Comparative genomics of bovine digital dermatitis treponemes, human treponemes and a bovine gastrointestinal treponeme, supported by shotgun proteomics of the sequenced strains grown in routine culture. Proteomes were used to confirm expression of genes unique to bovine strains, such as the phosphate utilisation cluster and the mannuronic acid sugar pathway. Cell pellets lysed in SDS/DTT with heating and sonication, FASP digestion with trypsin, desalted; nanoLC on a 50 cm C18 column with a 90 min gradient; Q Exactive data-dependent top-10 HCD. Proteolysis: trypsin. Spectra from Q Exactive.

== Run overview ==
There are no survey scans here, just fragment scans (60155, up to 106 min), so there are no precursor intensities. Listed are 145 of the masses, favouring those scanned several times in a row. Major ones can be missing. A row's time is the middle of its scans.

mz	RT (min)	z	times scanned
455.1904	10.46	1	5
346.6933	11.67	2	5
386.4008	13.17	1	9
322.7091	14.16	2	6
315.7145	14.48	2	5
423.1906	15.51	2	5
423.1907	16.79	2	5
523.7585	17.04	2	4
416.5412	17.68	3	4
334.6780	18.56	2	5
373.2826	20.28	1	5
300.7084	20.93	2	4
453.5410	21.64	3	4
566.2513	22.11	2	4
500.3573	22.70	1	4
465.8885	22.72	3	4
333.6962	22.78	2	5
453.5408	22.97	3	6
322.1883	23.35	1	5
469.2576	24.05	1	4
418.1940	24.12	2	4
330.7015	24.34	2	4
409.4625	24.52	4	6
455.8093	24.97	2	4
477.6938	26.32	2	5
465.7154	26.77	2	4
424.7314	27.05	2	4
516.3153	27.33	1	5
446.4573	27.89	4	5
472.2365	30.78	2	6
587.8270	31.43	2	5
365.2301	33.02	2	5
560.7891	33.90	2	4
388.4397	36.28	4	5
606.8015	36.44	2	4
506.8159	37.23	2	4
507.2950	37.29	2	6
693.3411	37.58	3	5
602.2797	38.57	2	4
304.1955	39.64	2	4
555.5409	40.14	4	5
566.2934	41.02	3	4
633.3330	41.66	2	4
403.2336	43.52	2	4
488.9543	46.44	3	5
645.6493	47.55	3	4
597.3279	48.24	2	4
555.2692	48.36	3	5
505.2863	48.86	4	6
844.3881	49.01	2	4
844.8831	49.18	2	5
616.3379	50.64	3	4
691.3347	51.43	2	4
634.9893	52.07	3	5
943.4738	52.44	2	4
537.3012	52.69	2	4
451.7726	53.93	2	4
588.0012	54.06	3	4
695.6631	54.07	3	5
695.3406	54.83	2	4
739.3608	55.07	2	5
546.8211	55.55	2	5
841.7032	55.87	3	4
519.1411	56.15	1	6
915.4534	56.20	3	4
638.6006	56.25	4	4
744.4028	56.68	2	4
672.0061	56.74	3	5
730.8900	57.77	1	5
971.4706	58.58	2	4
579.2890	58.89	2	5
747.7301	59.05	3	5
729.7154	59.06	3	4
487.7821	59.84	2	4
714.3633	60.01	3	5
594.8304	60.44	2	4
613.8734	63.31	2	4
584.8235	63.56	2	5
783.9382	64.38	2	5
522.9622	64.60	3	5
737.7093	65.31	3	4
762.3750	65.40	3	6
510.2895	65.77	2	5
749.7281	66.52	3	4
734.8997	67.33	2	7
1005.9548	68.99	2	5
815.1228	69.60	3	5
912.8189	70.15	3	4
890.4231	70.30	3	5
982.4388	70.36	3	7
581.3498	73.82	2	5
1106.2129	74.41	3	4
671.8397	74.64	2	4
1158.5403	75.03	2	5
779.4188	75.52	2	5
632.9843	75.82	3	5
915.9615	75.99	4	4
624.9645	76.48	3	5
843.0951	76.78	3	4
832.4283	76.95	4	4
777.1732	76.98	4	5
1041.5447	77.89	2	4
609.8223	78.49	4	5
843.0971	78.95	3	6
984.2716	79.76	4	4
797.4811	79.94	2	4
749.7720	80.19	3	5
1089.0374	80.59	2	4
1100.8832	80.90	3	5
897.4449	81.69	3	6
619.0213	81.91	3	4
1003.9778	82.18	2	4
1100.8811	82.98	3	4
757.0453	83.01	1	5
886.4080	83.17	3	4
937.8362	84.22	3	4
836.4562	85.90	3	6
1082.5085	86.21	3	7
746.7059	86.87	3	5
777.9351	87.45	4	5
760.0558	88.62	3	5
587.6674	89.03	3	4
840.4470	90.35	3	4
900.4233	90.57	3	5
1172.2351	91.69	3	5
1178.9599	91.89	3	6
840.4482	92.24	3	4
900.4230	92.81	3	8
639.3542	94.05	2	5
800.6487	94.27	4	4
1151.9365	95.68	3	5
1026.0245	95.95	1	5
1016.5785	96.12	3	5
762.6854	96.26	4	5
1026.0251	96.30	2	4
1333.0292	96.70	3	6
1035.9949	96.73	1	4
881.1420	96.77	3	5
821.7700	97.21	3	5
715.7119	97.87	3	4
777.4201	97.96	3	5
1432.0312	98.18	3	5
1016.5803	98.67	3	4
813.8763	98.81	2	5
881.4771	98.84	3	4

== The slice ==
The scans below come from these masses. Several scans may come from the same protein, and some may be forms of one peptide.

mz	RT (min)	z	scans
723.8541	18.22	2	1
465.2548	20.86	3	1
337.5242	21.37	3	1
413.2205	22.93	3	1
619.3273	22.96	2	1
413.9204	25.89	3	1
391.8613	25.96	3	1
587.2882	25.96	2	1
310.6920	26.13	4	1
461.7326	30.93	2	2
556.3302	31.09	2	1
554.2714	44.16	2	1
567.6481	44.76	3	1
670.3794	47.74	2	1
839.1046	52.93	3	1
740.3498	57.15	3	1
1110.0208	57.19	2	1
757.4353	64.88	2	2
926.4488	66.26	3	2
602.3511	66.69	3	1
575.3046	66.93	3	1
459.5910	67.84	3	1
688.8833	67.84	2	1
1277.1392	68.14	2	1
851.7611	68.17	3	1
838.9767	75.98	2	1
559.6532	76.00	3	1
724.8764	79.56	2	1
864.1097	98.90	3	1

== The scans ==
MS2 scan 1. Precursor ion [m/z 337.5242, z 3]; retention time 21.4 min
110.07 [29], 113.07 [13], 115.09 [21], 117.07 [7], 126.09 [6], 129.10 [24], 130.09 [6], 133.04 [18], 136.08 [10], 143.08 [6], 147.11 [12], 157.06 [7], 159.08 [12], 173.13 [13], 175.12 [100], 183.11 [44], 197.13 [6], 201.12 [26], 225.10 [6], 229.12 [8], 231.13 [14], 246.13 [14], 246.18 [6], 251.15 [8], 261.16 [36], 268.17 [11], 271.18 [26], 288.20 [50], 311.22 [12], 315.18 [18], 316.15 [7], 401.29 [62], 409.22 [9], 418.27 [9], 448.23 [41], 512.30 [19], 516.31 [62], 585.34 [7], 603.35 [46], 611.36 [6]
Peak assignments: [(175.12, "y1 +R"), (409.22, "y3 +YA"), (251.15, "b2 +HL"), (110.07, "imm H"), (136.08, "imm Y")]
Proposed peptides:
1) HLTHIYAR [likely, 75%]
2) none of these [long shot, 25%]
Protein: ribose-phosphate diphosphokinase (prs, A0A0B7GTB7, Treponema phagedenis), if the peptide is right

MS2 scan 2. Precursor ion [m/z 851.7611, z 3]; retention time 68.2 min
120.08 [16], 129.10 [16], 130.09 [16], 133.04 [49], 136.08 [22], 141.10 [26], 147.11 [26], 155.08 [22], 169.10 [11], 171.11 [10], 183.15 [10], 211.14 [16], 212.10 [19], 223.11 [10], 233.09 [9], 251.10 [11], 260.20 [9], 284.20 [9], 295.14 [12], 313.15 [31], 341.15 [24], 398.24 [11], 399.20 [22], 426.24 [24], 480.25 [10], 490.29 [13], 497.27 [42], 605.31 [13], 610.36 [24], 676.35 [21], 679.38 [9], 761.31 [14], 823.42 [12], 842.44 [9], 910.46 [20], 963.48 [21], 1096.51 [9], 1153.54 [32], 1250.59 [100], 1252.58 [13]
Peak assignments: [(147.11, "y1 +K"), (260.20, "y2 +I"), (490.29, "y4 +ET"), (605.31, "y5 +D"), (676.35, "y6 +A"), (823.42, "y7 +F"), (910.46, "y8 +S"), (1096.51, "y10 +GE"), (1153.54, "y11 +G"), (1250.59, "y12 +P"), (251.10, "b2 +YS"), (129.10, "y1-H2O"), (130.09, "y1-NH3"), (233.09, "b2-H2O"), (842.44, "b8-H2O"), (223.11, "a2"), (155.08, "internal-PG"), (171.11, "internal-VA"), (183.15, "internal-IP-CO"), (211.14, "internal-IP"), (212.10, "internal-PGG"), (284.20, "internal-AIV"), (295.14, "internal-PTN-H2O"), (313.15, "internal-PTN"), (341.15, "internal-PGGE"), (426.24, "internal-IPTN"), (497.27, "internal-PTNLA"), (610.36, "internal-PTNLAI"), (120.08, "imm F"), (133.04, "imm C(cam)"), (136.08, "imm Y")]
Proposed peptides:
1) YSIPTNLAIVAC[+57.0215]PGGESFADETIK [very likely, 90%]
Protein: ribose-phosphate diphosphokinase (prs, A0A0B7GTB7, Treponema phagedenis)

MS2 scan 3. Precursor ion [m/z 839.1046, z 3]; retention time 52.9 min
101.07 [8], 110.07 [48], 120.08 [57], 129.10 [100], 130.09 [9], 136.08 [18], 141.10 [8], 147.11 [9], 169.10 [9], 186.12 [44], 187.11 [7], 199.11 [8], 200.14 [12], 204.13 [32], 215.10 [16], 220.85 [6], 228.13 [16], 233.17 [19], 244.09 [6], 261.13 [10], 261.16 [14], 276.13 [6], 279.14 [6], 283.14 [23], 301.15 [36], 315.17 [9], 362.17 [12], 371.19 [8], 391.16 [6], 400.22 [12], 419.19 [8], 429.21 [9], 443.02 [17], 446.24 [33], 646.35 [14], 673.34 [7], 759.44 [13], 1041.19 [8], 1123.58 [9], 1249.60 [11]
Peak assignments: [(147.11, "y1 +K"), (204.13, "y2 +G"), (446.24, "y4 +NQ"), (646.35, "y6 +TV"), (759.44, "y7 +L"), (186.12, "b2 +GK"), (301.15, "b3 +D"), (400.22, "b4 +V"), (129.10, "y1-H2O"), (130.09, "y1-NH3"), (187.11, "y2-NH3"), (315.17, "y3-NH3"), (429.21, "y4-NH3"), (169.10, "b2-NH3"), (283.14, "b3-H2O"), (200.14, "internal-QV-CO"), (215.10, "internal-DV"), (228.13, "internal-QV"), (233.17, "internal-FI-CO"), (244.09, "internal-QD"), (261.16, "internal-FI"), (276.13, "internal-FQ"), (362.17, "internal-DVF"), (391.16, "internal-FQD"), (101.07, "imm Q"), (110.07, "imm H"), (120.08, "imm F")]
Proposed peptides:
1) GKDVFIFQDVENHQVLTVNQGK [very likely, 90%]
Protein: ribose-phosphate diphosphokinase (prs, A0A0B7GTB7, Treponema phagedenis)

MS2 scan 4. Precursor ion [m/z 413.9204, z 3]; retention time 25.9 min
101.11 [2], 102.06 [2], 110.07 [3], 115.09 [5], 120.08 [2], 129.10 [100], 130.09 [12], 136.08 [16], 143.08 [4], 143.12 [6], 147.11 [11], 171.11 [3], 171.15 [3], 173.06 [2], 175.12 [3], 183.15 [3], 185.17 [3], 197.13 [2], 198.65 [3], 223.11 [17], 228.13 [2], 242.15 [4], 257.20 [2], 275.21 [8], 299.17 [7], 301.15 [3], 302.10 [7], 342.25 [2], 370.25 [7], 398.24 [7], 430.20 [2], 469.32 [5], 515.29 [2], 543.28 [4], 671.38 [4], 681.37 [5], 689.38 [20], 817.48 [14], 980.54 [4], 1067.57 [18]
Peak assignments: [(147.11, "y1 +K"), (275.21, "y2 +K"), (398.24, "b4"), (129.10, "y1-H2O"), (130.09, "y1-NH3"), (257.20, "y2-H2O"), (370.25, "a4"), (101.11, "imm K")]
Proposed peptides:
1) LLGNPLKNDKK [very likely, 90%]
Protein: Diaminopropionate ammonia-lyase (ygeX, A0A0B7GRS5, Treponema phagedenis)

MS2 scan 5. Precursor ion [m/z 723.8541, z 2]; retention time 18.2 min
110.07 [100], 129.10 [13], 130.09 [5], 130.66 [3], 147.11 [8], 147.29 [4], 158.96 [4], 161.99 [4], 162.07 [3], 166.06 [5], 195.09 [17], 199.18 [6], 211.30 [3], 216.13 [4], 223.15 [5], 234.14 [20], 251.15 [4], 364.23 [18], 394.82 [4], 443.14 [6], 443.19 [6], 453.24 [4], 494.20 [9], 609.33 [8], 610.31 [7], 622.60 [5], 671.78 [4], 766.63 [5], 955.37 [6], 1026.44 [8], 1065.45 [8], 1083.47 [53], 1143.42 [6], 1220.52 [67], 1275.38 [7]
Peak assignments: [(147.11, "y1 +K"), (234.14, "y2 +S"), (1026.44, "y9"), (1083.47, "y10 +G"), (1220.52, "y11 +H"), (364.23, "b3 +LLH"), (129.10, "y1-H2O"), (130.09, "y1-NH3"), (1065.45, "y10-H2O"), (199.18, "a2"), (195.09, "internal-HG"), (223.15, "internal-LH-CO"), (251.15, "internal-LH"), (110.07, "imm H")]
Proposed peptides:
1) LLHGTNTPNQDSK + a sodium ion in place of a proton (+21.982 Da) (site open) [toss-up, 40%]
2) none of these [toss-up, 60%]
Protein: ribose-phosphate diphosphokinase (prs, A0A0B7GTB7, Treponema phagedenis), if the peptide is right

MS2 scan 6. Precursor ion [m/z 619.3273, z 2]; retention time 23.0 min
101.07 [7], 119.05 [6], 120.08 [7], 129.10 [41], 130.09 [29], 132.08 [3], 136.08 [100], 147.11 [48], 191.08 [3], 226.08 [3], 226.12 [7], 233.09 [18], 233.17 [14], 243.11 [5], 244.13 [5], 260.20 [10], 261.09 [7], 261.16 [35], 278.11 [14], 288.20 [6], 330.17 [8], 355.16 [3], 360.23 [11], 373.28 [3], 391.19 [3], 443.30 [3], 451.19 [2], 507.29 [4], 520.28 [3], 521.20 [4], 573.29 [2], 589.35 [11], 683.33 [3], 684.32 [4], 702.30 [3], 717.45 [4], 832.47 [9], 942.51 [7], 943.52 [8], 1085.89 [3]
Peak assignments: [(147.11, "y1 +K"), (260.20, "y2 +I"), (373.28, "y3 +L"), (589.35, "y5 +SE"), (717.45, "y6 +K"), (832.47, "y7 +D"), (278.11, "b2 +YN"), (521.20, "b4 +QD"), (129.10, "y1-H2O"), (130.09, "y1-NH3"), (943.52, "y8-NH3"), (261.09, "b2-NH3"), (243.11, "internal-NQ"), (244.13, "internal-DK"), (330.17, "internal-SEL"), (101.07, "imm Q"), (136.08, "imm Y")]
Proposed peptides:
1) YNQDKSELIK [near certain, 99%]
Protein: ribose-phosphate diphosphokinase (prs, A0A0B7GTB7, Treponema phagedenis)

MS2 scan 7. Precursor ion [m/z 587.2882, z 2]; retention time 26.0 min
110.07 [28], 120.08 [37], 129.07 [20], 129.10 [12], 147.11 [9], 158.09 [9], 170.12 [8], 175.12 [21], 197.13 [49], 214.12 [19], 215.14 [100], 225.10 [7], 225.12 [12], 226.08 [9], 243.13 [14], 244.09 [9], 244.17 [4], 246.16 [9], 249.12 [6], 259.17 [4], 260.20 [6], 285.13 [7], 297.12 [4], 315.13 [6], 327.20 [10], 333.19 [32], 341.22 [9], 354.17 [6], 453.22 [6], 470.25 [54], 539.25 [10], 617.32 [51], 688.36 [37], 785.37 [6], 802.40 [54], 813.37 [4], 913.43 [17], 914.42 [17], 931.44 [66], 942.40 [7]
Peak assignments: [(175.12, "y1 +R"), (246.16, "y2 +A"), (333.19, "y3 +S"), (470.25, "y4 +H"), (617.32, "y5 +F"), (688.36, "y6 +A"), (802.40, "y7 +N"), (931.44, "y8 +E"), (243.13, "b2 +EI"), (158.09, "y1-NH3"), (453.22, "y4-NH3"), (785.37, "y7-NH3"), (913.43, "y8-H2O"), (914.42, "y8-NH3"), (225.12, "b2-H2O"), (354.17, "b3-H2O"), (539.25, "b5-H2O"), (215.14, "a2"), (225.10, "internal-HS"), (226.08, "internal-EN-H2O"), (244.09, "internal-EN"), (285.13, "internal-FH"), (297.12, "internal-ENA-H2O"), (315.13, "internal-ENA"), (110.07, "imm H"), (120.08, "imm F")]
Proposed peptides:
1) EIENAFHSAR [near certain, 99%]
Protein: ribose-phosphate diphosphokinase (prs, A0A0B7GTB7, Treponema phagedenis)

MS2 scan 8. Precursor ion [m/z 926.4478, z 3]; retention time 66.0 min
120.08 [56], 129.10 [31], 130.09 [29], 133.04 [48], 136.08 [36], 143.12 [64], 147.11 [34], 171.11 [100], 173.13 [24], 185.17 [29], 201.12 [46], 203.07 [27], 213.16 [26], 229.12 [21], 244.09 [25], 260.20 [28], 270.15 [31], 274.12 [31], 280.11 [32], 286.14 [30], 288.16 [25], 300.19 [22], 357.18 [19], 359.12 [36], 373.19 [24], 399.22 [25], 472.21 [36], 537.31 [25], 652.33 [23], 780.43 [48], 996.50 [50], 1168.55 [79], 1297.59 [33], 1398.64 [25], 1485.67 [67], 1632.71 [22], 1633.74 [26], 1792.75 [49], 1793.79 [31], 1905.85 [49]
Peak assignments: [(147.11, "y1 +K"), (260.20, "y2 +L"), (537.31, "y4 +NY"), (652.33, "y5 +D"), (780.43, "y6 +K"), (996.50, "y8 +TD"), (1168.55, "y10 +GD"), (1297.59, "y11 +E"), (1398.64, "y12 +T"), (1485.67, "y13 +S"), (1905.85, "y16 +LC[+57.0215]F"), (171.11, "b2 +IG"), (399.22, "b4 +LD"), (129.10, "y1-H2O"), (130.09, "y1-NH3"), (143.12, "a2"), (173.13, "internal-SI-CO"), (185.17, "internal-IV-CO"), (201.12, "internal-SI"), (203.07, "internal-DS"), (213.16, "internal-IV"), (229.12, "internal-LD"), (270.15, "internal-SSI-H2O"), (274.12, "internal-LC[+57.0215]"), (286.14, "internal-GLD"), (288.16, "internal-SSI"), (300.19, "internal-SIV"), (373.19, "internal-VLC[+57.0215]"), (120.08, "imm F"), (133.04, "imm C(cam)"), (136.08, "imm Y")]
Proposed peptides:
1) IGLDSSSIVLC[+57.0215]FSTEGDTDKDNYLK [near certain, 99%]
Protein: Diaminopropionate ammonia-lyase (ygeX, A0A0B7GRS5, Treponema phagedenis)

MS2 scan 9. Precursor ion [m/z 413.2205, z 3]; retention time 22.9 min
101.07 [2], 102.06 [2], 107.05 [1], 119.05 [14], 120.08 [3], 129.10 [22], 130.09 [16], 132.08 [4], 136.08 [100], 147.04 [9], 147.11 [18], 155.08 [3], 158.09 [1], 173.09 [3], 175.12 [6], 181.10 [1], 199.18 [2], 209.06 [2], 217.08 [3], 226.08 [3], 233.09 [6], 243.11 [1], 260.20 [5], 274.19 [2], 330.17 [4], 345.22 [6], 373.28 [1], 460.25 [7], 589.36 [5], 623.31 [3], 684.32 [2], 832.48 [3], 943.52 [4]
The same neutral mass as scan 6, in a different charge state and at about the same time. The peaks in common include scan 6's y1, y2, y3, y5 and y7.
Peak assignments: [(147.11, "y1 +K"), (260.20, "y2 +I"), (373.28, "y3 +L"), (589.36, "y5 +SE"), (832.48, "y7 +DK"), (129.10, "y1-H2O"), (130.09, "y1-NH3"), (943.52, "y8-NH3"), (217.08, "internal-SE"), (243.11, "internal-NQ"), (330.17, "internal-SEL"), (101.07, "imm Q"), (102.06, "imm E"), (136.08, "imm Y")]
Proposed peptides:
1) YNQDKSELIK [near certain, 99%]
Protein: ribose-phosphate diphosphokinase (prs, A0A0B7GTB7, Treponema phagedenis)

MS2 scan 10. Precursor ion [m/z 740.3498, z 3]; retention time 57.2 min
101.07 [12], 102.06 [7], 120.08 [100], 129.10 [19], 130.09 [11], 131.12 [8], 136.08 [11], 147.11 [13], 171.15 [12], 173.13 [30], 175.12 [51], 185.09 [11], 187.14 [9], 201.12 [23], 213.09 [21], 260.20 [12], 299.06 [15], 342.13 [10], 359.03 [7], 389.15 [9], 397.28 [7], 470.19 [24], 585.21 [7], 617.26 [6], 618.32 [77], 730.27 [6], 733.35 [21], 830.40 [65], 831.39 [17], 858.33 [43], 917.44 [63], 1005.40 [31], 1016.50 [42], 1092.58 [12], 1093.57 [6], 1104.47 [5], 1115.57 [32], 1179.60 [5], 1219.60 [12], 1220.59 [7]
Peak assignments: [(175.12, "y1 +R"), (618.32, "y6"), (733.35, "y7 +D"), (830.40, "y8 +P"), (917.44, "y9 +S"), (1016.50, "y10 +V"), (1115.57, "y11 +V"), (389.15, "b3 +LC[+57.0215]D"), (730.27, "b6 +PDE"), (858.33, "b7 +Q"), (1005.40, "b8 +F"), (1104.47, "b9 +V"), (185.09, "internal-SP"), (213.09, "internal-DP"), (342.13, "internal-PDE"), (470.19, "internal-PDEQ"), (101.07, "imm Q"), (102.06, "imm E"), (120.08, "imm F")]
Proposed peptides:
1) LC[+57.0215]DPDEQFVVVSPDSGAIDR [near certain, 99%]
Protein: ribose-phosphate diphosphokinase (prs, A0A0B7GTB7, Treponema phagedenis)

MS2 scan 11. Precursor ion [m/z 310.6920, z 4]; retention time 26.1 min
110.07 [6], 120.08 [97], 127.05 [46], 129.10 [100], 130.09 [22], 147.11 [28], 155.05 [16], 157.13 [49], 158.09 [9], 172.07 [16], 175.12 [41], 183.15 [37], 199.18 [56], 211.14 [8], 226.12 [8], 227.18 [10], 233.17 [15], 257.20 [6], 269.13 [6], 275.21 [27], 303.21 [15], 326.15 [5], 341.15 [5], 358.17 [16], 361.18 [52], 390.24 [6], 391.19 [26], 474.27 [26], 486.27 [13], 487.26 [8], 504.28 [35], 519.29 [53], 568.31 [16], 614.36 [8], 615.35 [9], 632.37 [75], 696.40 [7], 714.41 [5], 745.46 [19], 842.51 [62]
Peak assignments: [(147.11, "y1 +K"), (275.21, "y2 +K"), (390.24, "y3 +D"), (504.28, "y4 +N"), (632.37, "y5 +K"), (745.46, "y6 +L"), (842.51, "y7 +P"), (227.18, "b2 +LL"), (129.10, "y1-H2O"), (130.09, "y1-NH3"), (257.20, "y2-H2O"), (486.27, "y4-H2O"), (614.36, "y5-H2O"), (615.35, "y5-NH3"), (474.27, "b9-H2O 2+"), (199.18, "a2"), (269.13, "internal-GNP"), (358.17, "internal-KND"), (568.31, "internal-PLKND"), (696.40, "internal-PLKNDK")]
Proposed peptides:
1) LLGNPLKNDKK [near certain, 99%]
Protein: Diaminopropionate ammonia-lyase (ygeX, A0A0B7GRS5, Treponema phagedenis)

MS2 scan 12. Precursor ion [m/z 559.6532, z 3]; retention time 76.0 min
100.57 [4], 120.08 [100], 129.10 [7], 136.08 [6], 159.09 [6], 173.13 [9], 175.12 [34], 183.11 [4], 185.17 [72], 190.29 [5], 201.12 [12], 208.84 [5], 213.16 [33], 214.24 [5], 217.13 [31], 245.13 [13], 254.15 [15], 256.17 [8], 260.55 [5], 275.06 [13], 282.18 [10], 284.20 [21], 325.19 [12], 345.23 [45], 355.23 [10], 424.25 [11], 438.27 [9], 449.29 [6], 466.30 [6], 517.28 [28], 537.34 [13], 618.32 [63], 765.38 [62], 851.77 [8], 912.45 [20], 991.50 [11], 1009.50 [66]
Peak assignments: [(175.12, "y1 +R"), (345.23, "y3 +AV"), (517.28, "y5 +GD"), (618.32, "y6 +T"), (765.38, "y7 +F"), (912.45, "y8 +F"), (1009.50, "y9 +P"), (213.16, "b2 +VI"), (284.20, "b3 +A"), (355.23, "b4 +A"), (991.50, "y9-H2O"), (537.34, "b6-H2O"), (185.17, "a2"), (173.13, "internal-IS-CO"), (183.11, "internal-IS-H2O"), (201.12, "internal-IS"), (217.13, "internal-PF-CO"), (245.13, "internal-PF"), (256.17, "internal-IAA"), (120.08, "imm F")]
Proposed peptides:
1) VIAAISLPFFTGDAVR [near certain, 99%]
Protein: ribose-phosphate diphosphokinase (prs, A0A0B7GTB7, Treponema phagedenis)

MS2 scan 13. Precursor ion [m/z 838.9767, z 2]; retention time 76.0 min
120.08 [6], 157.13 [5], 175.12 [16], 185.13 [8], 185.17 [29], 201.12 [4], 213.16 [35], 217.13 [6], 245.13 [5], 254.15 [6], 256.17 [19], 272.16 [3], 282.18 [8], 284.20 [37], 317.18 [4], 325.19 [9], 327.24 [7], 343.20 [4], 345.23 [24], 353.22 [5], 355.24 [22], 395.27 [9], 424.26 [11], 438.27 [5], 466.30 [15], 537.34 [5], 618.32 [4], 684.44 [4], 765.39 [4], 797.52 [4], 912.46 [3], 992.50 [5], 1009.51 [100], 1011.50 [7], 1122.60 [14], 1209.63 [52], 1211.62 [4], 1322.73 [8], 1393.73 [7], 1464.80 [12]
The same neutral mass as scan 12, in a different charge state and at about the same time. Recurring here: that scan's b3, b4, y1, y3, y6, y7, y8 and y9.
Peak assignments: [(175.12, "y1 +R"), (345.23, "y3 +AV"), (618.32, "y6 +TGD"), (765.39, "y7 +F"), (912.46, "y8 +F"), (1009.51, "y9 +P"), (1122.60, "y10 +L"), (1209.63, "y11 +S"), (1322.73, "y12 +I"), (1464.80, "y14 +AA"), (213.16, "b2 +VI"), (284.20, "b3 +A"), (355.24, "b4 +A"), (992.50, "y9-NH3"), (537.34, "b6-H2O"), (185.17, "a2"), (327.24, "a4"), (157.13, "internal-IA-CO"), (185.13, "internal-IA"), (201.12, "internal-IS"), (217.13, "internal-PF-CO"), (245.13, "internal-PF"), (254.15, "internal-AIS-H2O"), (256.17, "internal-IAA"), (272.16, "internal-AIS"), (343.20, "internal-AAIS"), (120.08, "imm F")]
Proposed peptides:
1) VIAAISLPFFTGDAVR [near certain, 99%]
Protein: ribose-phosphate diphosphokinase (prs, A0A0B7GTB7, Treponema phagedenis)

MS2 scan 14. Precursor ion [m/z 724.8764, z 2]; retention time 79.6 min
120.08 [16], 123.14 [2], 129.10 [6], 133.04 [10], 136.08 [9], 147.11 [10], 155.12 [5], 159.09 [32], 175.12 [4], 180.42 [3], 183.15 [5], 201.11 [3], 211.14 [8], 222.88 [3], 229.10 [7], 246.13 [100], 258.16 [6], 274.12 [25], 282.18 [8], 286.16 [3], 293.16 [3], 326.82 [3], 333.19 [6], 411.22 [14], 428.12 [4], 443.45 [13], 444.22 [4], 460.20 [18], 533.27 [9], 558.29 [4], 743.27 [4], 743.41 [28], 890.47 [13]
Peak assignments: [(147.11, "y1 +K"), (333.19, "y2 +W"), (533.27, "y4 +AE"), (743.41, "y6 +PL"), (890.47, "y7 +F"), (274.12, "b2 +C[+57.0215]L"), (460.20, "b3 +W"), (129.10, "y1-H2O"), (444.22, "y3-H2O"), (133.04, "a1"), (246.13, "a2"), (183.15, "internal-PL-CO"), (211.14, "internal-PL"), (258.16, "internal-WV-CO"), (282.18, "internal-PLA"), (286.16, "internal-WV"), (411.22, "internal-PLAE"), (120.08, "imm F"), (159.09, "imm W")]
Proposed peptides:
1) C[+57.0215]LWVFPLAEWK [near certain, 99%]
Protein: Transcriptional regulator MraZ (mraZ, A0A0B7GVW3, Treponema phagedenis)

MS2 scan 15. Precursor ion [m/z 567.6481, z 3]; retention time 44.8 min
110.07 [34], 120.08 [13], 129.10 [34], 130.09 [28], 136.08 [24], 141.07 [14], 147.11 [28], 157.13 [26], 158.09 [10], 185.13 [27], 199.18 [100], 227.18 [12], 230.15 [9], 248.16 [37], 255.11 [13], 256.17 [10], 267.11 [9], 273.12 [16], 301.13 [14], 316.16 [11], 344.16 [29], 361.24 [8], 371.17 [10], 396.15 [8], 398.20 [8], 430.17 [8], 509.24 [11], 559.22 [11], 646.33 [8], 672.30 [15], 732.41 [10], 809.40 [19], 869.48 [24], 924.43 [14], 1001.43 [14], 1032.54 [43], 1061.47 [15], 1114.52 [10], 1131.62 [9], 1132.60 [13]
Peak assignments: [(147.11, "y1 +K"), (248.16, "y2 +T"), (361.24, "y3 +L"), (732.41, "y6 +EEL"), (869.48, "y7 +H"), (1032.54, "y8 +Y"), (227.18, "b2 +II"), (129.10, "y1-H2O"), (130.09, "y1-NH3"), (230.15, "y2-H2O"), (199.18, "a2"), (255.11, "internal-GTN-H2O"), (267.11, "internal-HE"), (273.12, "internal-GTN"), (301.13, "internal-YH"), (344.16, "internal-GTNA"), (396.15, "internal-HEE"), (430.17, "internal-YHE"), (509.24, "internal-HEEL"), (559.22, "internal-YHEE"), (110.07, "imm H"), (136.08, "imm Y")]
Proposed peptides:
1) IIGTNAVYHEELLTK [near certain, 99%]
Protein: ribose-phosphate diphosphokinase (prs, A0A0B7GTB7, Treponema phagedenis)
Probable second peptide in the scan: IAALVGDHDYTIC[+57.0215]PR/3 at m/z 567.62, with b2 185.13, b3 256.17, y5 646.33, y6 809.40, y7 924.43

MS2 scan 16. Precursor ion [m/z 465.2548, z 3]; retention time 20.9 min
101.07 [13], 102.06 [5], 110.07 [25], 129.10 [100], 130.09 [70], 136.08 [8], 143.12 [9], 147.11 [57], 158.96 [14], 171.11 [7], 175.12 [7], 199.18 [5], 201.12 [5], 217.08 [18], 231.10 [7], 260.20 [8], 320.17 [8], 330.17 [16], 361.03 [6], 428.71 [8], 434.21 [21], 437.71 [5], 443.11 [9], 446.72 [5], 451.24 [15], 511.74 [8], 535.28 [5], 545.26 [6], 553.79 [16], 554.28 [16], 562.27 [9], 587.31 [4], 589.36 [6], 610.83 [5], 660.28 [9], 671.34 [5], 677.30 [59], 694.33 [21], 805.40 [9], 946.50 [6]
Against scan 6, this peptide measures about 156.10 Da heavier. Recurring here: scan 6's y1, y2 and y5. Moved by the same mass: scan 6's b2 to 434.21 (b3 here), b4 to 677.30 (b5 here).
Peak assignments: [(147.11, "y1 +K"), (260.20, "y2 +I"), (589.36, "y5 +SEL"), (320.17, "b2 +RY"), (434.21, "b3 +N"), (562.27, "b4 +Q"), (677.30, "b5 +D"), (805.40, "b6 +K"), (446.72, "b7 2+ +S"), (129.10, "y1-H2O"), (130.09, "y1-NH3"), (660.28, "b5-NH3"), (437.71, "b7-H2O 2+"), (217.08, "internal-SE"), (330.17, "internal-SEL"), (101.07, "imm Q"), (102.06, "imm E"), (136.08, "imm Y")]
Proposed peptides:
1) RYNQDKSELIK [near certain, 99%]
Protein: ribose-phosphate diphosphokinase (prs, A0A0B7GTB7, Treponema phagedenis)

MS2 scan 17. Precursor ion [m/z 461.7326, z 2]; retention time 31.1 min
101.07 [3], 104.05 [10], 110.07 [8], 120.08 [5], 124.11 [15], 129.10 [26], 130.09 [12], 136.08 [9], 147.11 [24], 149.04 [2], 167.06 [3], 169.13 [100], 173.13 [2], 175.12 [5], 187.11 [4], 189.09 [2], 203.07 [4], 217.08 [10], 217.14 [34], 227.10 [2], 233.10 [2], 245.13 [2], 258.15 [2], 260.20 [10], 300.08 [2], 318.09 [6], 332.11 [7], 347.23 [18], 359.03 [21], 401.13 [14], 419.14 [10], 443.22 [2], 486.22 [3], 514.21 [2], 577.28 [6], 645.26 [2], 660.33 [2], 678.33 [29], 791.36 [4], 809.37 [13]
Peak assignments: [(147.11, "y1 +K"), (260.20, "y2 +L"), (347.23, "y3 +S"), (577.28, "y5 +DD"), (678.33, "y6 +T"), (809.37, "y7 +M"), (245.13, "b2 +LM"), (129.10, "y1-H2O"), (130.09, "y1-NH3"), (660.33, "y6-H2O"), (791.36, "y7-H2O"), (645.26, "b6-H2O"), (217.14, "a2"), (300.08, "internal-DDS-H2O"), (318.09, "internal-DDS"), (332.11, "internal-TDD"), (419.14, "internal-TDDS"), (104.05, "imm M")]
Proposed peptides:
1) LMTDDSLK [near certain, 99%]
Protein: Diaminopropionate ammonia-lyase (ygeX, A0A0B7GRS5, Treponema phagedenis)

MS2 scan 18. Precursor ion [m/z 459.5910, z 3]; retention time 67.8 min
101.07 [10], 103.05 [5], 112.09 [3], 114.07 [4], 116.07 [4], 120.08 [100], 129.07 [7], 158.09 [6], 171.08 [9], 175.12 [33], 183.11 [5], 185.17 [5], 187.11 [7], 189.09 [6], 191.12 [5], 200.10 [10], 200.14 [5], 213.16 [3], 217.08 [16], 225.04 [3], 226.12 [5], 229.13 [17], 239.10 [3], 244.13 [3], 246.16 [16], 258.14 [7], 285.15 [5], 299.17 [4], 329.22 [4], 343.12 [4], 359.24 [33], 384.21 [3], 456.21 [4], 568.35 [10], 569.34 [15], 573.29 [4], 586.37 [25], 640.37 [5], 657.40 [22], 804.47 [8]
Peak assignments: [(175.12, "y1 +R"), (246.16, "y2 +A"), (359.24, "y3 +I"), (586.37, "y5 +QV"), (657.40, "y6 +A"), (804.47, "y7 +F"), (217.08, "b2 +TD"), (573.29, "b6"), (158.09, "y1-NH3"), (229.13, "y2-NH3"), (569.34, "y5-NH3"), (640.37, "y6-NH3"), (189.09, "a2"), (185.17, "internal-VI-CO"), (187.11, "internal-VS"), (200.10, "internal-AQ"), (213.16, "internal-VI"), (226.12, "internal-VSG-H2O"), (244.13, "internal-VSG"), (258.14, "internal-SGL"), (299.17, "internal-AQV"), (101.07, "imm Q"), (112.09, "imm R-NH3"), (120.08, "imm F")]
Proposed peptides:
1) TDVSGLFAQVIAR [near certain, 99%]
Protein: ribose-phosphate diphosphokinase (prs, A0A0B7GTB7, Treponema phagedenis)

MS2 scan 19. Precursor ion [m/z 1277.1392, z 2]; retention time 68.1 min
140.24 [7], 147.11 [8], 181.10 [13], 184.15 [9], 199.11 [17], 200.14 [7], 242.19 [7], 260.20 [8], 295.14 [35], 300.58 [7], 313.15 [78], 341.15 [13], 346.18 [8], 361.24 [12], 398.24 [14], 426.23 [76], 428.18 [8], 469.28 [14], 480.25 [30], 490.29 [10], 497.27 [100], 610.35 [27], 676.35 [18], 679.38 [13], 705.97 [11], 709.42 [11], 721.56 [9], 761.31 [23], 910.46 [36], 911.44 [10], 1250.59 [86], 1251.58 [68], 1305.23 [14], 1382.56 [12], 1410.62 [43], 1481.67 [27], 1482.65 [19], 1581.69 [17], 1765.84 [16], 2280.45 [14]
The same neutral mass as scan 2, at another charge and at about the same time. The peaks in common include that scan's y1, y2, y4, y6, y8 and y12.
Peak assignments: [(147.11, "y1 +K"), (260.20, "y2 +I"), (361.24, "y3 +T"), (490.29, "y4 +E"), (676.35, "y6 +AD"), (910.46, "y8 +SF"), (1250.59, "y12"), (1410.62, "y13 +C[+57.0215]"), (1481.67, "y14 +A"), (346.18, "b3-H2O"), (295.14, "internal-PTN-H2O"), (313.15, "internal-PTN"), (341.15, "internal-PGGE"), (426.23, "internal-IPTN"), (428.18, "internal-PGGES"), (497.27, "internal-PTNLA")]
Proposed peptides:
1) YSIPTNLAIVAC[+57.0215]PGGESFADETIK [very likely, 90%]
Protein: ribose-phosphate diphosphokinase (prs, A0A0B7GTB7, Treponema phagedenis)

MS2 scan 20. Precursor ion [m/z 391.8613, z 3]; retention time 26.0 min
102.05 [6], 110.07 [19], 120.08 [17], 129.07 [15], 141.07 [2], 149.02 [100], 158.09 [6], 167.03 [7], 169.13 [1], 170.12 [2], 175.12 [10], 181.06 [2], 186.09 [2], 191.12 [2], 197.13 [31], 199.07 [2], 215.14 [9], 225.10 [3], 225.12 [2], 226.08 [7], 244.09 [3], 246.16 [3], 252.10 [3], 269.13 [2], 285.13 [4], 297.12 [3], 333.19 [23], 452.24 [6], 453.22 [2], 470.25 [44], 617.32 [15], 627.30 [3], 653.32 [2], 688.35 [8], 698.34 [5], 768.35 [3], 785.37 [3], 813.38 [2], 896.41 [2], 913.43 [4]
The same neutral mass as scan 7, at another charge and at about the same time. The peaks in common include scan 7's y1, y2, y3, y4, y5 and y6.
Peak assignments: [(175.12, "y1 +R"), (246.16, "y2 +A"), (333.19, "y3 +S"), (470.25, "y4 +H"), (617.32, "y5 +F"), (688.35, "y6 +A"), (158.09, "y1-NH3"), (452.24, "y4-H2O"), (453.22, "y4-NH3"), (785.37, "y7-NH3"), (913.43, "y8-H2O"), (225.12, "b2-H2O"), (215.14, "a2"), (186.09, "internal-NA"), (225.10, "internal-HS"), (226.08, "internal-EN-H2O"), (244.09, "internal-EN"), (285.13, "internal-FH"), (110.07, "imm H"), (120.08, "imm F")]
Proposed peptides:
1) EIENAFHSAR [near certain, 99%]
Protein: ribose-phosphate diphosphokinase (prs, A0A0B7GTB7, Treponema phagedenis)

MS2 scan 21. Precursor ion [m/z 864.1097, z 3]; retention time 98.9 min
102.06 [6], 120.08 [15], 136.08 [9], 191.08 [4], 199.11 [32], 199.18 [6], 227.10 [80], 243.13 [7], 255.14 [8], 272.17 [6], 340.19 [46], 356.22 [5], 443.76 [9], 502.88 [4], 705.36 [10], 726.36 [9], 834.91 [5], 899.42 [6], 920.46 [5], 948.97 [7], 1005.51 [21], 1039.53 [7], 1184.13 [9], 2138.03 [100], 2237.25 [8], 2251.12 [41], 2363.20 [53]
Peak assignments: none
Proposed peptides: unknown

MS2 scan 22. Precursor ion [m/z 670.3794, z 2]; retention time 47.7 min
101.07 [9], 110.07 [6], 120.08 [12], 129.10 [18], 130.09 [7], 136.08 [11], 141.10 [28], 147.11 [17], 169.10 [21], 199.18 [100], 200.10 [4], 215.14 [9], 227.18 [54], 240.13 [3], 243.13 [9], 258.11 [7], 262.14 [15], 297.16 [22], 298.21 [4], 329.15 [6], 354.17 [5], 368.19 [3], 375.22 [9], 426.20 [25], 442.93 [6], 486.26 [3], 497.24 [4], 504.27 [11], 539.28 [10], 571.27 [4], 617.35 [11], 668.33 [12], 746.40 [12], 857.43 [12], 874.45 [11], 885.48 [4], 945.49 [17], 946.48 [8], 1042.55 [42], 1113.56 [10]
Peak assignments: [(147.11, "y1 +K"), (262.14, "y2 +D"), (375.22, "y3 +I"), (504.27, "y4 +E"), (617.35, "y5 +I"), (746.40, "y6 +E"), (874.45, "y7 +Q"), (945.49, "y8 +A"), (1042.55, "y9 +P"), (227.18, "b2 +LI"), (298.21, "b3 +A"), (129.10, "y1-H2O"), (130.09, "y1-NH3"), (486.26, "y4-H2O"), (857.43, "y7-NH3"), (199.18, "a2"), (141.10, "internal-AP-CO"), (169.10, "internal-AP"), (200.10, "internal-AQ"), (215.14, "internal-EI-CO"), (240.13, "internal-APA"), (243.13, "internal-EI"), (258.11, "internal-QE"), (297.16, "internal-PAQ"), (329.15, "internal-AQE"), (368.19, "internal-APAQ"), (426.20, "internal-PAQE"), (539.28, "internal-PAQEI"), (668.33, "internal-PAQEIE"), (101.07, "imm Q")]
Proposed peptides:
1) LIAPAQEIEIDK [near certain, 99%]
Protein: Transcriptional regulator MraZ (mraZ, A0A0B7GVW3, Treponema phagedenis)

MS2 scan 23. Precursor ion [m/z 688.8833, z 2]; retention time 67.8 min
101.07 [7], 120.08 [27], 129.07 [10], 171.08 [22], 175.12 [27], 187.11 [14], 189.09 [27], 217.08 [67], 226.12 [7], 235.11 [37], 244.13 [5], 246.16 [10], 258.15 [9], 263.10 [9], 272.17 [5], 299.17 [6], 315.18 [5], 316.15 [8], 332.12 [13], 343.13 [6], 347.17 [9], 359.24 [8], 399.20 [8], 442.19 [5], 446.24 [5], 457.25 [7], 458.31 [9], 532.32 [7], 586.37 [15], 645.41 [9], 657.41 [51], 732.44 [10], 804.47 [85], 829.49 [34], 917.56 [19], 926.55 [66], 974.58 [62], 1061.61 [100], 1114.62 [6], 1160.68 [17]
The same neutral mass as scan 18, in a different charge state and at about the same time. The peaks in common include scan 18's b2, y1, y2, y3, y5, y6 and y7.
Peak assignments: [(175.12, "y1 +R"), (246.16, "y2 +A"), (359.24, "y3 +I"), (458.31, "y4 +V"), (586.37, "y5 +Q"), (657.41, "y6 +A"), (804.47, "y7 +F"), (917.56, "y8 +L"), (974.58, "y9 +G"), (1061.61, "y10 +S"), (1160.68, "y11 +V"), (217.08, "b2 +TD"), (316.15, "b3 +V"), (442.19, "b5-H2O"), (189.09, "a2"), (187.11, "internal-VS"), (226.12, "internal-VSG-H2O"), (244.13, "internal-VSG"), (258.15, "internal-SGL"), (299.17, "internal-AQV"), (347.17, "internal-FAQ"), (446.24, "internal-FAQV"), (101.07, "imm Q"), (120.08, "imm F")]
Proposed peptides:
1) TDVSGLFAQVIAR [near certain, 99%]
Protein: ribose-phosphate diphosphokinase (prs, A0A0B7GTB7, Treponema phagedenis)

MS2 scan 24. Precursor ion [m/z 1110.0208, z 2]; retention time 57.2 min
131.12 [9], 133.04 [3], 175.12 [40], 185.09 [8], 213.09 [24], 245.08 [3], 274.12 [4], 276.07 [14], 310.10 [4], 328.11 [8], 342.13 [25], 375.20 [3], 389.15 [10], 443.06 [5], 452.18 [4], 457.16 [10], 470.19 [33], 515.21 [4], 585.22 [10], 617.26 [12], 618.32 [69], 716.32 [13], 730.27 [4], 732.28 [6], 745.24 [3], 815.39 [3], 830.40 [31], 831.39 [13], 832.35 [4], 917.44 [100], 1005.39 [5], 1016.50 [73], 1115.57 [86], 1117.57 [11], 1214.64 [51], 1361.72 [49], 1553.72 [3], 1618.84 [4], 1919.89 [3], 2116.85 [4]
The same neutral mass as scan 10, at another charge and at about the same time. The peaks in common include that scan's b6, b8, y1, y6, y8, y9, y10 and y11.
Peak assignments: [(175.12, "y1 +R"), (618.32, "y6"), (830.40, "y8 +PD"), (917.44, "y9 +S"), (1016.50, "y10 +V"), (1115.57, "y11 +V"), (1214.64, "y12 +V"), (1361.72, "y13 +F"), (274.12, "b2 +LC[+57.0215]"), (389.15, "b3 +D"), (730.27, "b6 +PDE"), (1005.39, "b8 +QF"), (716.32, "y7-NH3"), (185.09, "internal-SP"), (213.09, "internal-DP"), (245.08, "internal-DE"), (276.07, "internal-C[+57.0215]D"), (328.11, "internal-DPD"), (342.13, "internal-PDE"), (375.20, "internal-QFV"), (457.16, "internal-DPDE"), (470.19, "internal-PDEQ"), (617.26, "internal-PDEQF"), (133.04, "imm C(cam)")]
Proposed peptides:
1) LC[+57.0215]DPDEQFVVVSPDSGAIDR [near certain, 99%]
Protein: ribose-phosphate diphosphokinase (prs, A0A0B7GTB7, Treponema phagedenis)

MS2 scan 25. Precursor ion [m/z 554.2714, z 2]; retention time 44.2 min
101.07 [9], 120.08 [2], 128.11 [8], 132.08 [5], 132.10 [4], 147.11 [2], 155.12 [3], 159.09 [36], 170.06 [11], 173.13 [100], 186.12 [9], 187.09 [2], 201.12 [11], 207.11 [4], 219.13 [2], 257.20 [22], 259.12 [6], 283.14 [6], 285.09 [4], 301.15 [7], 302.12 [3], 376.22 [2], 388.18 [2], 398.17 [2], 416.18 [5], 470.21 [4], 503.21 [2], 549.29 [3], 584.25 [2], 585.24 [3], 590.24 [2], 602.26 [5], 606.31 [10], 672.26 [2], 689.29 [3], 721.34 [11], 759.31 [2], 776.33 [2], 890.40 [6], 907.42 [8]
Peak assignments: [(132.10, "y1 +L"), (219.13, "y2 +S"), (549.29, "y5 +KDS"), (606.31, "y6 +G"), (721.34, "y7 +D"), (907.42, "y8 +W"), (201.12, "b2 +TV"), (890.40, "y8-NH3"), (173.13, "a2"), (186.12, "internal-GK"), (301.15, "internal-DGK"), (302.12, "internal-WD"), (388.18, "internal-GKDS"), (416.18, "internal-DGKD"), (159.09, "imm W")]
Proposed peptides:
1) TVWDGKDSSL [near certain, 99%]
Protein: Diaminopropionate ammonia-lyase (ygeX, A0A0B7GRS5, Treponema phagedenis)

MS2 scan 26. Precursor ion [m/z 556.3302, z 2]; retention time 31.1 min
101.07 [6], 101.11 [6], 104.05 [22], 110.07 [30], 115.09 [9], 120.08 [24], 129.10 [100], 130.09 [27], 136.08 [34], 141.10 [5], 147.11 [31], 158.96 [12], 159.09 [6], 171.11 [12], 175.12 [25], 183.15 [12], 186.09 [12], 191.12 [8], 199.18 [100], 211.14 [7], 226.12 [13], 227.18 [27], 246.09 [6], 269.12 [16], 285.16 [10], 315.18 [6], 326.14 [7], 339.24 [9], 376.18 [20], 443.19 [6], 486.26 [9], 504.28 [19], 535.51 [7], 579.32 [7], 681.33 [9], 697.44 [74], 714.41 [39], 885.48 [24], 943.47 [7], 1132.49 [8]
Compared with scan 11, this peptide measures about 128.09 Da lighter. Recurring here: that scan's b2 and y1. Shifted by that mass: scan 11's y4 to 376.18 (y3 here), y5 to 504.28 (y4 here), y7 to 714.41 (y6 here).
Peak assignments: [(147.11, "y1 +K"), (376.18, "y3 +ND"), (504.28, "y4 +K"), (714.41, "y6 +PL"), (885.48, "y8 +GN"), (227.18, "b2 +LL"), (129.10, "y1-H2O"), (130.09, "y1-NH3"), (486.26, "y4-H2O"), (199.18, "a2"), (269.12, "internal-GNP"), (285.16, "internal-LGN"), (339.24, "internal-PLK"), (101.11, "imm K")]
Proposed peptides:
1) LLGNPLKNDK [near certain, 99%]
Protein: Diaminopropionate ammonia-lyase (ygeX, A0A0B7GRS5, Treponema phagedenis)

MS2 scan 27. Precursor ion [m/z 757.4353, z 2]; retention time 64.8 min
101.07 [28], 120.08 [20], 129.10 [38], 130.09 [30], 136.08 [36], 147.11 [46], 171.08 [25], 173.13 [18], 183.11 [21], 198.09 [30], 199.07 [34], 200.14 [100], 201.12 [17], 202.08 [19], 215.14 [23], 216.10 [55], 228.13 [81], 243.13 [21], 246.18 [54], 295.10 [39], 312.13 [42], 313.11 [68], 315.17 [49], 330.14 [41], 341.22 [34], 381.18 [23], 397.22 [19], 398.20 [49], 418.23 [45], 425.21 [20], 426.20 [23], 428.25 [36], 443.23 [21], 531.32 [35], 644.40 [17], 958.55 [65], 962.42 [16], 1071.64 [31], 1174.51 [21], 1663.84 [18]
Peak assignments: [(147.11, "y1 +K"), (246.18, "y2 +V"), (418.23, "y4 +GD"), (531.32, "y5 +L"), (644.40, "y6 +L"), (958.55, "y9 +SIN"), (1071.64, "y10 +I"), (216.10, "b2 +QS"), (330.14, "b3 +N"), (443.23, "b4 +I"), (129.10, "y1-H2O"), (130.09, "y1-NH3"), (198.09, "b2-H2O"), (199.07, "b2-NH3"), (312.13, "b3-H2O"), (313.11, "b3-NH3"), (425.21, "b4-H2O"), (426.20, "b4-NH3"), (101.07, "a1"), (173.13, "internal-IS-CO"), (183.11, "internal-IS-H2O"), (200.14, "internal-NI-CO"), (201.12, "internal-IS"), (202.08, "internal-SN"), (228.13, "internal-NI"), (315.17, "internal-SNI"), (341.22, "internal-NII"), (428.25, "internal-SNII")]
Proposed peptides:
1) QSNIISINLLGDVK [near certain, 99%]
Protein: ribose-phosphate diphosphokinase (prs, A0A0B7GTB7, Treponema phagedenis)

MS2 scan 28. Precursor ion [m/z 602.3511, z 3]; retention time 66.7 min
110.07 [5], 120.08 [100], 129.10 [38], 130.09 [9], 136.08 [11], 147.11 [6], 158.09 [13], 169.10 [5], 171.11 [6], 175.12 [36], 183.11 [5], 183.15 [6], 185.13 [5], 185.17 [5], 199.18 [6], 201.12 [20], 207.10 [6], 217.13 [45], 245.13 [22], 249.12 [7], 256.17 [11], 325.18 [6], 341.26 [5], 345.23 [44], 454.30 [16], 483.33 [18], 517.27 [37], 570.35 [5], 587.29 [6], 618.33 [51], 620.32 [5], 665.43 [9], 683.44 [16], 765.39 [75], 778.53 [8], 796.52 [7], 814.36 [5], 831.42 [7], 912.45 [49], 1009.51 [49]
Against scan 13, the neutral mass is about 128.09 Da heavier. The peaks in common include scan 13's y1, y3, y6, y7, y8 and y9. Moved by the same mass: that scan's b2 to 341.26 (b3 here), b4 to 483.33 (b5 here).
Peak assignments: [(175.12, "y1 +R"), (345.23, "y3 +AV"), (517.27, "y5 +GD"), (618.33, "y6 +T"), (765.39, "y7 +F"), (912.45, "y8 +F"), (1009.51, "y9 +P"), (341.26, "b3 +KVI"), (483.33, "b5 +AA"), (683.44, "b7 +IS"), (796.52, "b8 +L"), (158.09, "y1-NH3"), (665.43, "b7-H2O"), (778.53, "b8-H2O"), (171.11, "internal-AV"), (183.11, "internal-IS-H2O"), (185.13, "internal-IA"), (201.12, "internal-IS"), (217.13, "internal-PF-CO"), (245.13, "internal-PF"), (249.12, "internal-FT"), (256.17, "internal-IAA"), (120.08, "imm F")]
Proposed peptides:
1) KVIAAISLPFFTGDAVR [near certain, 99%]
Protein: ribose-phosphate diphosphokinase (prs, A0A0B7GTB7, Treponema phagedenis)

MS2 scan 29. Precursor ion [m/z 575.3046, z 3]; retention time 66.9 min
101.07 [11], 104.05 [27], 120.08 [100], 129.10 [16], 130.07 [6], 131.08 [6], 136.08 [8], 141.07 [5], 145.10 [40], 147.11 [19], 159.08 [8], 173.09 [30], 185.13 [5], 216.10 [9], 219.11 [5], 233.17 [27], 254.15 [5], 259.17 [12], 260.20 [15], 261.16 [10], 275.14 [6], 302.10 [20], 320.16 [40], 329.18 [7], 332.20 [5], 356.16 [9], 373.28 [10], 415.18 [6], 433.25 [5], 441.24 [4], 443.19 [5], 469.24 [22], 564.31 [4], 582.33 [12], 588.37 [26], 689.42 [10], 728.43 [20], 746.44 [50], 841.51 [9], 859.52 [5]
Peak assignments: [(147.11, "y1 +K"), (260.20, "y2 +L"), (373.28, "y3 +L"), (588.37, "y6 +GGT"), (689.42, "y7 +T"), (746.44, "y8 +G"), (859.52, "y9 +L"), (173.09, "b2 +TA"), (320.16, "b3 +F"), (433.25, "b4 +I"), (129.10, "y1-H2O"), (728.43, "y8-H2O"), (841.51, "y9-H2O"), (145.10, "a2"), (131.08, "internal-GT-CO"), (141.07, "internal-GT-H2O"), (159.08, "internal-GT"), (185.13, "internal-IA"), (216.10, "internal-GTG"), (219.11, "internal-AF"), (233.17, "internal-FI-CO"), (261.16, "internal-FI"), (302.10, "internal-ADD"), (329.18, "internal-LGTG"), (332.20, "internal-AFI"), (415.18, "internal-IADD"), (104.05, "imm M"), (120.08, "imm F")]
Proposed peptides:
1) TAFIADDMLGTGGTLLK [very likely, 90%]
2) TAFLADDMLGTGGTLLK [long shot, 10%]
Mass alone cannot separate the I and L versions.
Protein: ribose-phosphate diphosphokinase (prs, A0A0B7GTB7, Treponema phagedenis)

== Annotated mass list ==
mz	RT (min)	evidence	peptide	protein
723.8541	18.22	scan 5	LLHGTNTPNQDSK plus a sodium ion in place of a proton (+21.982 Da), site not determined (only a guess)	prs, if the peptide is right
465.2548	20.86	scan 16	RYNQDKSELIK	prs
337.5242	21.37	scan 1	HLTHIYAR (uncertain)	prs, if the peptide is right
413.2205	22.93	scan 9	YNQDKSELIK	prs
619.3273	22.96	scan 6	YNQDKSELIK	prs
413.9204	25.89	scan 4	LLGNPLKNDKK	ygeX
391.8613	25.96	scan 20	EIENAFHSAR	prs
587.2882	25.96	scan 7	EIENAFHSAR	prs
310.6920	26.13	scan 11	LLGNPLKNDKK	ygeX
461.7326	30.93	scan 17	LMTDDSLK	ygeX
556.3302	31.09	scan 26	LLGNPLKNDK	ygeX
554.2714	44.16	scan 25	TVWDGKDSSL	ygeX
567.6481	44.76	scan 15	IIGTNAVYHEELLTK	prs
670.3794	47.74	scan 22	LIAPAQEIEIDK	mraZ
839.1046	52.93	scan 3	GKDVFIFQDVENHQVLTVNQGK	prs
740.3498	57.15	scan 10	LC[+57.0215]DPDEQFVVVSPDSGAIDR	prs
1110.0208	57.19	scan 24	LC[+57.0215]DPDEQFVVVSPDSGAIDR	prs
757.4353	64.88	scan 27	QSNIISINLLGDVK	prs
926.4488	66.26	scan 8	IGLDSSSIVLC[+57.0215]FSTEGDTDKDNYLK	ygeX
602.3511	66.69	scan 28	KVIAAISLPFFTGDAVR	prs
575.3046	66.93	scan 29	TAFIADDMLGTGGTLLK	prs
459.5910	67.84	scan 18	TDVSGLFAQVIAR	prs
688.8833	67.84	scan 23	TDVSGLFAQVIAR	prs
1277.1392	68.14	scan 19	YSIPTNLAIVAC[+57.0215]PGGESFADETIK	prs
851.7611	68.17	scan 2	YSIPTNLAIVAC[+57.0215]PGGESFADETIK	prs
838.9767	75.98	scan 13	VIAAISLPFFTGDAVR	prs
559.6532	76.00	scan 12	VIAAISLPFFTGDAVR	prs
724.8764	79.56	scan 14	C[+57.0215]LWVFPLAEWK	mraZ
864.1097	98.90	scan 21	unknown	-

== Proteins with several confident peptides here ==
- Scans 2, 3, 6, 7, 9, 10, 12, 13, 15, 16, 18, 19, 20, 23, 24, 27, 28 and 29: 12 peptides of ribose-phosphate diphosphokinase (prs, A0A0B7GTB7, Treponema phagedenis). These scans cover residues 3-26, 46-56, 107-128, 204-213, 233-252, 282-295, 298-314, 326-342, 356-370 and 376-388 of its 426 residues. Scans 1 and 5 may belong here too.
- Scans 4, 8, 11, 17, 25 and 26: 5 peptides of Diaminopropionate ammonia-lyase (ygeX, A0A0B7GRS5, Treponema phagedenis). These scans cover residues 326-336, 353-360 and 366-400 of its 400 residues.
- Scans 14 and 22: 2 peptides of Transcriptional regulator MraZ (mraZ, A0A0B7GVW3, Treponema phagedenis). These scans cover residues 44-54 and 78-89 of its 149 residues.